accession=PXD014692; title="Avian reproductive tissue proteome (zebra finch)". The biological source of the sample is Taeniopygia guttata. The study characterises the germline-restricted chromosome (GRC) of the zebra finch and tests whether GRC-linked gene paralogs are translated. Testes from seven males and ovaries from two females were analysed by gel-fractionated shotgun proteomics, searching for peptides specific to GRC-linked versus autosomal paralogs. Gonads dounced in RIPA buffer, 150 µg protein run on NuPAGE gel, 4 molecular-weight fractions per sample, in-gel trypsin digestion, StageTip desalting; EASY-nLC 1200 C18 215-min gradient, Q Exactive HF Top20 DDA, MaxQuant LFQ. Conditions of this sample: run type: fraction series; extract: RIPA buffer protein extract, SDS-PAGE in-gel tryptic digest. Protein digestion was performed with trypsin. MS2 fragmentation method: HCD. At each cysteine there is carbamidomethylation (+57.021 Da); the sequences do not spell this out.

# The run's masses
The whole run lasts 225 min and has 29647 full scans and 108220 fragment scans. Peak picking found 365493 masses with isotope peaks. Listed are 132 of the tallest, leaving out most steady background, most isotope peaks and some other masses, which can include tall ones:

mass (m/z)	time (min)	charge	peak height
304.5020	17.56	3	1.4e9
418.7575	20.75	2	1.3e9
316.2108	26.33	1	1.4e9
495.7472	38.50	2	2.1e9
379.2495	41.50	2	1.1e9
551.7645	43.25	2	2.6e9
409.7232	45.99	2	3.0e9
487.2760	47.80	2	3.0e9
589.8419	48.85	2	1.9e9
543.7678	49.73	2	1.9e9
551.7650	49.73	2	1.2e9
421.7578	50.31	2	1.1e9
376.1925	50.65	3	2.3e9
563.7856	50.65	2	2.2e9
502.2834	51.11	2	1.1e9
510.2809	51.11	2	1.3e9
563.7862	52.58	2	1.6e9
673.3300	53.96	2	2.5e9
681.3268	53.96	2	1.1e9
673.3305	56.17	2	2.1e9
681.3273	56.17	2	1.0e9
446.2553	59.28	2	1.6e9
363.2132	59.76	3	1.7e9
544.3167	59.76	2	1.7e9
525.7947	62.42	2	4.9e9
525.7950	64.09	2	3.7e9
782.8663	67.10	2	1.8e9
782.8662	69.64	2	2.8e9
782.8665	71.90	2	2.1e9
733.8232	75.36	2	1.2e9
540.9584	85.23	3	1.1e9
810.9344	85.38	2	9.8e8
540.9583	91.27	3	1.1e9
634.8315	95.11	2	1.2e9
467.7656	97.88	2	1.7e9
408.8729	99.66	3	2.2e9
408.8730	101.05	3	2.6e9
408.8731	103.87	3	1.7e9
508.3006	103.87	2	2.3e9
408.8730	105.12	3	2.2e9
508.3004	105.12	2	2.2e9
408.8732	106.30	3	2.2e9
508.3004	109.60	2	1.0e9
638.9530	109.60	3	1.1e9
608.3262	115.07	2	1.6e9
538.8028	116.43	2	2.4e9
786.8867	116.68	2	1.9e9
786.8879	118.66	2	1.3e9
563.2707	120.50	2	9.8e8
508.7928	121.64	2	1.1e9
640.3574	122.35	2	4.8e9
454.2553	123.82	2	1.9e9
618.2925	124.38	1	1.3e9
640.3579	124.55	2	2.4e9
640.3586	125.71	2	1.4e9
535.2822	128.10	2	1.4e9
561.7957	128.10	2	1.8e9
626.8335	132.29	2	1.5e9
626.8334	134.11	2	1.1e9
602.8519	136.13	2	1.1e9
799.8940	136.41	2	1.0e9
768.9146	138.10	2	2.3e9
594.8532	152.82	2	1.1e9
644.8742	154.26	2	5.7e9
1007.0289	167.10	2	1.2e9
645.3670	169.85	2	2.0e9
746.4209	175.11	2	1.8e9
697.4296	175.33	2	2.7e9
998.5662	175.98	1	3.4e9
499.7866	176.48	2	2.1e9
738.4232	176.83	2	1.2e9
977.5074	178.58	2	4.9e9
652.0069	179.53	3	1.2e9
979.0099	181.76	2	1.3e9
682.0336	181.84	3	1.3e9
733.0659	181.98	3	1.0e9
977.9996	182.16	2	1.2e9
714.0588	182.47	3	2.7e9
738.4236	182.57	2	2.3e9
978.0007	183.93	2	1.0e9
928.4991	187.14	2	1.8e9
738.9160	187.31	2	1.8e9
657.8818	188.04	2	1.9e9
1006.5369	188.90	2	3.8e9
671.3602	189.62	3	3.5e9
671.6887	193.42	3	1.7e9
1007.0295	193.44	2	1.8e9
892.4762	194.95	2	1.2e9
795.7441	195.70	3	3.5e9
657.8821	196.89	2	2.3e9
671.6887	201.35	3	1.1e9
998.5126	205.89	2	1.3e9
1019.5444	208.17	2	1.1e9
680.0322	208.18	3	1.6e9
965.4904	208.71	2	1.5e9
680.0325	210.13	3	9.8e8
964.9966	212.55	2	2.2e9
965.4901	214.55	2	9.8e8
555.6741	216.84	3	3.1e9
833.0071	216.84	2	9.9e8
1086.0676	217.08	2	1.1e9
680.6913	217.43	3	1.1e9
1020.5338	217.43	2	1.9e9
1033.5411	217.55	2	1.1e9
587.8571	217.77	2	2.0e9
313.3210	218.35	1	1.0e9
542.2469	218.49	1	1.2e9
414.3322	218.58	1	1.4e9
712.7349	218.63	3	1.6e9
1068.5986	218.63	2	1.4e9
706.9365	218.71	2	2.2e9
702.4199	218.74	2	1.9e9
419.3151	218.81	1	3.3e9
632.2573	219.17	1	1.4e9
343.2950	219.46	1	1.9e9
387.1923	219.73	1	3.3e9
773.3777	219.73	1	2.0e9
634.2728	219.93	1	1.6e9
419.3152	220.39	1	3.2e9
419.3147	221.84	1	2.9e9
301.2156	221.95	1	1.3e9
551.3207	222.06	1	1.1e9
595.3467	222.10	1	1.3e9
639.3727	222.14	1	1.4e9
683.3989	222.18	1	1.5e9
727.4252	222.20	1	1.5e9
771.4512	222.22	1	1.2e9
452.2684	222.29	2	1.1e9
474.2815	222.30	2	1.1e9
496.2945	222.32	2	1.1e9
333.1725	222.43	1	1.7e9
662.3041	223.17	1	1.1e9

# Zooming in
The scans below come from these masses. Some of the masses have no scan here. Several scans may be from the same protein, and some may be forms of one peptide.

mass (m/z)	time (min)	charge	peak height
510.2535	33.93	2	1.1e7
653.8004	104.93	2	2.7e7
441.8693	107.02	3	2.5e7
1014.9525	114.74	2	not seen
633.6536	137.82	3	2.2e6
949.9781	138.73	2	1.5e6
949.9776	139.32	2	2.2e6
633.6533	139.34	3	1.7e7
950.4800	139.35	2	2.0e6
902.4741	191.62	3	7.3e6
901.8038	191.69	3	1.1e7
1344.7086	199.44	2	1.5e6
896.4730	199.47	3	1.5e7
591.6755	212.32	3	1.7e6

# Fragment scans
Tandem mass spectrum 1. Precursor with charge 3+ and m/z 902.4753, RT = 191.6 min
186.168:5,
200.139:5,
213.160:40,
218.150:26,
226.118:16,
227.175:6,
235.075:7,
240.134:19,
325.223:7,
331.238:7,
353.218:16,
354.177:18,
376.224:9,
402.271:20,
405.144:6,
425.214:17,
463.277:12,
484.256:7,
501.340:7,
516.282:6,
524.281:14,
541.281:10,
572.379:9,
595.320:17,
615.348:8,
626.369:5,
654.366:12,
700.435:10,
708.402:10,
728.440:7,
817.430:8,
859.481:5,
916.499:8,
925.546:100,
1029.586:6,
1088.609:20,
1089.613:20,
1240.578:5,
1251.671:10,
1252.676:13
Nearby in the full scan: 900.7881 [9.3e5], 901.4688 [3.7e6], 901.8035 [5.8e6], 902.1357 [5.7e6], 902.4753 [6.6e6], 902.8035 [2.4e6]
Identified fragments: 218.150 = y2 +AK; 331.238 = y3 +I; 402.271 = y4 +A; 501.340 = y5 +V; 572.379 = y6 +A; 700.435 = y7 +Q; 925.546 = y9 +PQ; 463.277 = y9^2; 1088.609 = y10 +Y; 1251.671 = y11 +Y; 213.160 = b2 +LV; 376.224 = b3 +Y; 615.348 = b6 +PAA; 728.440 = b7 +L; 859.481 = b8 +M; 916.499 = b9 +G; 1029.586 = b10 +I; 200.139 = y2-H2O; 226.118 = internal PQ; 235.075 = internal SM[+15.9949]; 240.134 = internal PAA; 353.218 = internal PAAL; 354.177 = internal PQQ; 425.214 = internal PQQA; 484.256 = internal PAALM; 524.281 = internal PQQAV; 541.281 = internal PAALMG; 595.320 = internal PQQAVA; 1089.613 = y10 iso1; 1252.676 = y11 iso1
Proposed peptide: LVYPAALMGISTSM[+15.9949]YYPQQAVAIAK selected as M+3 [confident, 99%]

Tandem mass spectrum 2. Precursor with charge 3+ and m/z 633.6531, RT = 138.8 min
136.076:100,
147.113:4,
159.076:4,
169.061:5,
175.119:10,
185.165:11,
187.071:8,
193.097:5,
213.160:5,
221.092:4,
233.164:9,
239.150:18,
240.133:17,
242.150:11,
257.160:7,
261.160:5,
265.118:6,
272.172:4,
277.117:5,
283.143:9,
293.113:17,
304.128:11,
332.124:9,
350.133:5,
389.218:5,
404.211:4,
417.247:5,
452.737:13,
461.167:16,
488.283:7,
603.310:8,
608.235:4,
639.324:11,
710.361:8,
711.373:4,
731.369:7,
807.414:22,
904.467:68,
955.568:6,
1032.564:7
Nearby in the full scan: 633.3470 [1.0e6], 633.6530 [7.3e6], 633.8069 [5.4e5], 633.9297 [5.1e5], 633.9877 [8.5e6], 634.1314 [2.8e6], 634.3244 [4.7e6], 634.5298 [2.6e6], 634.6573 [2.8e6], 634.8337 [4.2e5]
Identified fragments: 175.119 = y1 +R; 272.172 = y2 +P; 639.324 = y5 +GFY; 710.361 = y6 +A; 807.414 = y7 +P; 404.211 = y7^2; 904.467 = y8 +P; 452.737 = y8^2; 1032.564 = y9 +K; 187.071 = b2 +EG; 350.133 = b3 +Y; 283.143 = y4-NH3^2; 169.061 = b2-H2O; 332.124 = b3-H2O; 461.167 = b4-H2O; 608.235 = b5-H2O; 159.076 = a2; 193.097 = internal GY-CO; 221.092 = internal GY; 233.164 = internal FL-CO; 242.150 = internal LQ; 257.160 = internal QK; 261.160 = internal FL; 265.118 = internal YE-CO; 277.117 = internal EF; 293.113 = internal YE; 389.218 = internal FLQ; 136.076 = imm(Y)
Proposed peptide: EGYEFLQKPPAGFYPR [confident, 99%]

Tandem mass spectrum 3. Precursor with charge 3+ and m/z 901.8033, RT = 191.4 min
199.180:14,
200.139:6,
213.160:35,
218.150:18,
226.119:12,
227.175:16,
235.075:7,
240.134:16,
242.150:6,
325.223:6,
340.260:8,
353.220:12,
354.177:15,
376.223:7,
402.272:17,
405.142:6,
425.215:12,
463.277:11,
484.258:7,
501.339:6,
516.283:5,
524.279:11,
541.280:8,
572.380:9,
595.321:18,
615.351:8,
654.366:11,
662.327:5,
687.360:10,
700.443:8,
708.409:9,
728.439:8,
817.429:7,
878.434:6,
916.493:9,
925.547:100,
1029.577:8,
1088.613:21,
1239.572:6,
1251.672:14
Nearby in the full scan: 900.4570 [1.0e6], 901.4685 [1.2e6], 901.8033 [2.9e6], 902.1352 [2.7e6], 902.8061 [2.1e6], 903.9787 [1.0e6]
Identified fragments: 218.150 = y2 +AK; 402.272 = y4 +AI; 501.339 = y5 +V; 572.380 = y6 +A; 700.443 = y7 +Q; 925.547 = y9 +PQ; 463.277 = y9^2; 1088.613 = y10 +Y; 1251.672 = y11 +Y; 213.160 = b2 +LV; 376.223 = b3 +Y; 615.351 = b6 +PAA; 728.439 = b7 +L; 916.493 = b9 +MG; 1029.577 = b10 +I; 200.139 = y2-H2O; 226.119 = internal PQ; 235.075 = internal SM[+15.9949]; 240.134 = internal PAA; 242.150 = internal AVA; 353.220 = internal PAAL; 354.177 = internal PQQ; 425.215 = internal PQQA; 484.258 = internal PAALM; 541.280 = internal PAALMG; 595.321 = internal PQQAVA
Proposed peptide: LVYPAALMGISTSM[+15.9949]YYPQQAVAIAK selected as M+1 [confident, 98%]

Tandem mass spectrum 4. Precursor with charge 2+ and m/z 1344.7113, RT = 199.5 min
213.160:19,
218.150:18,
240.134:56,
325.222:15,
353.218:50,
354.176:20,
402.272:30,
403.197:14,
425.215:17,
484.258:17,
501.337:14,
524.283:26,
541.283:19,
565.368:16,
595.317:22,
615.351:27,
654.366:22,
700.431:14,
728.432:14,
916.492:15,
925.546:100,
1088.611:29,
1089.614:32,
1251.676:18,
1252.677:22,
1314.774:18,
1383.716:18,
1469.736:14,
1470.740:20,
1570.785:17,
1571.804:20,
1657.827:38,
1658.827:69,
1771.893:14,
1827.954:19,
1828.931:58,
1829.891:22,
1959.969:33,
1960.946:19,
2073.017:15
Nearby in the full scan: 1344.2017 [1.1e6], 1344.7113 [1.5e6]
Identified fragments: 218.150 = y2 +AK; 402.272 = y4 +AI; 501.337 = y5 +V; 700.431 = y7 +QA; 925.546 = y9 +PQ; 1088.611 = y10 +Y; 1251.676 = y11 +Y; 1469.736 = y13 +SM; 1570.785 = y14 +T; 1657.827 = y15 +S; 213.160 = b2 +LV; 615.351 = b6; 728.432 = b7 +L; 916.492 = b9 +MG; 240.134 = internal PAA; 353.218 = internal PAAL; 354.176 = internal PQQ; 403.197 = internal YPAA; 425.215 = internal PQQA; 484.258 = internal PAALM; 524.283 = internal PQQAV; 541.283 = internal PAALMG; 595.317 = internal PQQAVA; 1089.614 = y10 iso1; 1252.677 = y11 iso1; 1470.740 = y13 iso1; 1658.827 = y15 iso1
Proposed peptide: LVYPAALMGISTSMYYPQQAVAIAK selected as M+2 [confident, 99%]

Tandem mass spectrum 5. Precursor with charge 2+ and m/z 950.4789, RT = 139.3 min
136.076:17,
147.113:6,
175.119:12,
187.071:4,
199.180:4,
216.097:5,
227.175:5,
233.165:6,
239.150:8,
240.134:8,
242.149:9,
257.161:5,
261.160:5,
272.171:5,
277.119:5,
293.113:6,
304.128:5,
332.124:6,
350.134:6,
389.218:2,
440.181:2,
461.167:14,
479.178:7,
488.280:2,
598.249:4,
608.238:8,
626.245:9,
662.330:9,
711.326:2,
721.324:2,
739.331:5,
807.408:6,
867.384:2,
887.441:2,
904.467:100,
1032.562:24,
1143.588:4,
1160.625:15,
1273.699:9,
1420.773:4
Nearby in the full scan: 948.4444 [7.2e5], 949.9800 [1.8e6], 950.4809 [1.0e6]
Identified fragments: 175.119 = y1 +R; 272.171 = y2 +P; 807.408 = y7; 904.467 = y8 +P; 1032.562 = y9 +K; 1160.625 = y10 +Q; 1273.699 = y11 +L; 1420.773 = y12 +F; 187.071 = b2 +EG; 350.134 = b3 +Y; 479.178 = b4 +E; 626.245 = b5 +F; 739.331 = b6 +L; 867.384 = b7 +Q; 887.441 = y8-NH3; 1143.588 = y10-NH3; 332.124 = b3-H2O; 461.167 = b4-H2O; 608.238 = b5-H2O; 721.324 = b6-H2O; 598.249 = a5; 233.165 = internal FL-CO; 242.149 = internal LQ; 257.161 = internal QK; 261.160 = internal FL; 277.119 = internal EF; 293.113 = internal YE; 389.218 = internal FLQ; 440.181 = internal YEF; 136.076 = imm(Y)
Proposed peptide: EGYEFLQKPPAGFYPR selected as M+1 [confident, 99%]

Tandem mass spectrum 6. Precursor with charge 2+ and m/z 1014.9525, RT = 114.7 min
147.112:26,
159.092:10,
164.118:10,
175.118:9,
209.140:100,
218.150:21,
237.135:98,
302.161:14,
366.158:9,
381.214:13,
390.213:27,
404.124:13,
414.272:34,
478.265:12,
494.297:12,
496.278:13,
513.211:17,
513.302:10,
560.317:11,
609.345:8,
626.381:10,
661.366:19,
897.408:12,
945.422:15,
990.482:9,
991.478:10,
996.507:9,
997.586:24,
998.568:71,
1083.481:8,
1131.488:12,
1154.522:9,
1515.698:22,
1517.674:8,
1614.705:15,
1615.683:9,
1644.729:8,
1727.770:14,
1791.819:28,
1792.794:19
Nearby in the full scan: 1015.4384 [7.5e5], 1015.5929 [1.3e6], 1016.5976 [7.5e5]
Identified fragments: 147.112 = y1 +K; 218.150 = y2 +A; 381.214 = y3 +Y; 494.297 = y4 +L; 897.408 = y7 +CQD; 1083.481 = y8 +W; 1154.522 = y9 +A; 1515.698 = y12 +PYT; 1644.729 = y13 +E; 237.135 = b2 +HV; 513.211 = b4 +M[+15.9949]E; 945.422 = b8; 1131.488 = b9 +W; 1727.770 = y14-CH4SO; 366.158 = b3-H2O; 209.140 = a2; 404.124 = internal CQD; 159.092 = imm(W)
Proposed peptide: HVM[+15.9949]EPYTAWCQDLYAK selected as M+1 [confident, 99%]

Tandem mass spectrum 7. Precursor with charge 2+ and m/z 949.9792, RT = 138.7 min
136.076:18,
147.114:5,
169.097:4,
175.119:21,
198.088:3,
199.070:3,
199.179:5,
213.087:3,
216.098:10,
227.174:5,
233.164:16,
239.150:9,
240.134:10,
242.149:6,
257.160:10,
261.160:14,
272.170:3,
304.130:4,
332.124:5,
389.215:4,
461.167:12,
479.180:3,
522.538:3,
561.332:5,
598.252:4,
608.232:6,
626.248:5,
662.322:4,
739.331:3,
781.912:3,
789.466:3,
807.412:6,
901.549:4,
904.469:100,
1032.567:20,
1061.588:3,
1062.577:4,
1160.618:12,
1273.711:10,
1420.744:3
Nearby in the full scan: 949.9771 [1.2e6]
Same neutral mass as scan 2, at another charge and at about the same time. Shared peaks include that scan's y1, y2, y7, y8 and y9.
Identified fragments: 175.119 = y1 +R; 272.170 = y2 +P; 807.412 = y7; 904.469 = y8 +P; 1032.567 = y9 +K; 1160.618 = y10 +Q; 1273.711 = y11 +L; 479.180 = b4; 626.248 = b5 +F; 739.331 = b6 +L; 332.124 = b3-H2O; 461.167 = b4-H2O; 608.232 = b5-H2O; 598.252 = a5; 169.097 = internal PA; 233.164 = internal FL-CO; 242.149 = internal LQ; 257.160 = internal QK; 261.160 = internal FL; 136.076 = imm(Y)
Proposed peptide: EGYEFLQKPPAGFYPR [confident, 99%]

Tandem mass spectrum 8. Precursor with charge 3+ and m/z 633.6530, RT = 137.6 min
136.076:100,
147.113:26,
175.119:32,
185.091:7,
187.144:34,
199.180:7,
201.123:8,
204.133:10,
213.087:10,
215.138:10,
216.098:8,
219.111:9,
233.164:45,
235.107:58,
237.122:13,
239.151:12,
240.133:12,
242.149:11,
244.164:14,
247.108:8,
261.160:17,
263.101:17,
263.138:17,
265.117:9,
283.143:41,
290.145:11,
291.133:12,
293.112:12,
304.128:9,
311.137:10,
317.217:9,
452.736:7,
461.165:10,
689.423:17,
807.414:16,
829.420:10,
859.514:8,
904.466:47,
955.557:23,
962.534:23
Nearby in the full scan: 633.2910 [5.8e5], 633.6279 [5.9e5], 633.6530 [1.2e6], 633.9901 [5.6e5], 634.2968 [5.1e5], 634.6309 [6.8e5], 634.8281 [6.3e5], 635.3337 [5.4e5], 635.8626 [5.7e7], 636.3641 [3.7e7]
Same precursor as scan 2. The peaks in common include scan 2's y1, y7, y8 and y8^2.
Identified fragments: 175.119 = y1 +R; 807.414 = y7; 904.466 = y8 +P; 452.736 = y8^2; 283.143 = y4-NH3^2; 461.165 = b4-H2O; 136.076 = imm(Y)
Proposed peptide: EGYEFLQKPPAGFYPR [tentative, 60%]; alternatively none of these [tentative, 40%]

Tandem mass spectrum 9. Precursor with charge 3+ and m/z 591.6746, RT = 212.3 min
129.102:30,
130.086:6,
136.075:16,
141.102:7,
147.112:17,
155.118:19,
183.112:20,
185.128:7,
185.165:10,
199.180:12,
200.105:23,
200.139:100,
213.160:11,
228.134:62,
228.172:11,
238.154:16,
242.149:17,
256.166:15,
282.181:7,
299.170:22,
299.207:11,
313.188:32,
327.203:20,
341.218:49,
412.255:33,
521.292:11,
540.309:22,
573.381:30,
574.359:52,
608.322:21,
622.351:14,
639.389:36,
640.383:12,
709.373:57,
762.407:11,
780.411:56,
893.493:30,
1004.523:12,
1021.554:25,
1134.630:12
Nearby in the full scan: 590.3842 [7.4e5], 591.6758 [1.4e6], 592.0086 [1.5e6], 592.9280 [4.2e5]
Identified fragments: 147.112 = y1 +K; 521.292 = y5; 608.322 = y6 +S; 709.373 = y7 +T; 780.411 = y8 +A; 893.493 = y9 +I; 1021.554 = y10 +Q; 1134.630 = y11 +I; 228.134 = b2 +NL; 341.218 = b3 +L; 412.255 = b4 +A; 540.309 = b5 +Q; 639.389 = b6 +V; 129.102 = y1-H2O; 130.086 = y1-NH3; 228.172 = y2-H2O; 762.407 = y8-H2O; 1004.523 = y10-NH3; 622.351 = b6-NH3; 200.139 = a2; 185.128 = internal LA; 185.165 = internal VI-CO; 213.160 = internal VI; 242.149 = internal IQ; 299.170 = internal AQV; 313.188 = internal LAQ
Proposed peptide: NLLAQVIQIATSSSTVK [confident, 99%]

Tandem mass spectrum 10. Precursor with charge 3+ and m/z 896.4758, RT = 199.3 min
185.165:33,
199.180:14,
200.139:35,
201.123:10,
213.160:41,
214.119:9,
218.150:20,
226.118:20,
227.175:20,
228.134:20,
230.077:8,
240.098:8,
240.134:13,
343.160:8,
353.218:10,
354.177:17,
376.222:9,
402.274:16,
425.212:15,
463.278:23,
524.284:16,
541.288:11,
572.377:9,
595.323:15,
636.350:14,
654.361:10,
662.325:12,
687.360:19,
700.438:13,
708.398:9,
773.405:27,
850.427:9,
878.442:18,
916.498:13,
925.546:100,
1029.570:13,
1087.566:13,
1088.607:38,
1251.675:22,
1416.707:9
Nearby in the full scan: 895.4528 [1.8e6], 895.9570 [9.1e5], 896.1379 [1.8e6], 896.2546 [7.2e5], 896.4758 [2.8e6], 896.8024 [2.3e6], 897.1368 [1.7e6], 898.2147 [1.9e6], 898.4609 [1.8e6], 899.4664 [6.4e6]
Identified fragments: 218.150 = y2 +AK; 402.274 = y4 +AI; 572.377 = y6 +AV; 700.438 = y7 +Q; 925.546 = y9 +PQ; 463.278 = y9^2; 1088.607 = y10 +Y; 1251.675 = y11 +Y; 213.160 = b2 +LV; 376.222 = b3 +Y; 916.498 = b9; 1029.570 = b10 +I; 200.139 = y2-H2O; 201.123 = y2-NH3; 185.165 = a2; 226.118 = internal PQ; 240.134 = internal PAA; 353.218 = internal PAAL; 354.177 = internal PQQ; 425.212 = internal PQQA; 524.284 = internal PQQAV; 595.323 = internal PQQAVA
Proposed peptide: LVYPAALMGISTSMYYPQQAVAIAK selected as M+1 [fairly confident, 90%]

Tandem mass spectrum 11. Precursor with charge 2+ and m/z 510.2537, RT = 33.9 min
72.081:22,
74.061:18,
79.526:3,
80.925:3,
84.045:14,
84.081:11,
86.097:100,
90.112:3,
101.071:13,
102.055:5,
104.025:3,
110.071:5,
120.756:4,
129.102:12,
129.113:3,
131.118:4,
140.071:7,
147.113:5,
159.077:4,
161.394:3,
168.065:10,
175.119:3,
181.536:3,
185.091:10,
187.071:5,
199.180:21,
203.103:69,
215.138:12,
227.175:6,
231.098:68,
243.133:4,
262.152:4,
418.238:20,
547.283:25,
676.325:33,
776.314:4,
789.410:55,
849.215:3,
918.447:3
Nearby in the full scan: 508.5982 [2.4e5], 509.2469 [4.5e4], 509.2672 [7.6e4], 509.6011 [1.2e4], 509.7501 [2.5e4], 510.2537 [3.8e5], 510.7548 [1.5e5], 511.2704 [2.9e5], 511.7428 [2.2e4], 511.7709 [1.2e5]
Identified fragments: 175.119 = y1 +R; 262.152 = y2 +S; 418.238 = y4 +GV; 547.283 = y5 +E; 676.325 = y6 +E; 789.410 = y7 +L; 918.447 = y8 +E; 231.098 = b2 +TE; 74.061 = a1; 203.103 = a2; 159.077 = internal EG-CO; 187.071 = internal EG; 215.138 = internal EL-CO; 243.133 = internal EL; 72.081 = imm(V); 84.045 = imm(E-H2O); 86.097 = imm(L/I); 102.055 = imm(E); 129.113 = imm(R)
Proposed peptide: TELEEGVSR [confident, 99%]

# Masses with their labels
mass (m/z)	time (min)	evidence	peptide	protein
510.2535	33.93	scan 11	TELEEGVSR	APOO
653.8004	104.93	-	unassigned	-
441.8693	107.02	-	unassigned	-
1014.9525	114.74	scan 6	HVM[+15.9949]EPYTAWCQDLYAK selected as M+1	APOO
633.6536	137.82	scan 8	EGYEFLQKPPAGFYPR (uncertain)	APOO, if the peptide is right
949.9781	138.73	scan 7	EGYEFLQKPPAGFYPR	APOO
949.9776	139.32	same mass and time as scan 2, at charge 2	EGYEFLQKPPAGFYPR	APOO
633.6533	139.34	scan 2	EGYEFLQKPPAGFYPR	APOO
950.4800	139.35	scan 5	EGYEFLQKPPAGFYPR selected as M+1	APOO
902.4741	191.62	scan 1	LVYPAALMGISTSM[+15.9949]YYPQQAVAIAK selected as M+3	APOO
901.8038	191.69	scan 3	LVYPAALMGISTSM[+15.9949]YYPQQAVAIAK selected as M+1	APOO
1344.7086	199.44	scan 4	LVYPAALMGISTSMYYPQQAVAIAK selected as M+2	APOO
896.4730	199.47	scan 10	LVYPAALMGISTSMYYPQQAVAIAK selected as M+1	APOO
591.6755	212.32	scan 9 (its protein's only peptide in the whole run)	NLLAQVIQIATSSSTVK	DHX30 (rests on one peptide)

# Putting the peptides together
- Scans 1, 2, 3, 4, 5, 6, 7, 10 and 11: 4 peptides of MICOS complex subunit (APOO, H0ZA96). These scans cover residues 58-66, 69-84, 98-113 and 136-160 of its 218 residues. Scan 8 may belong here too.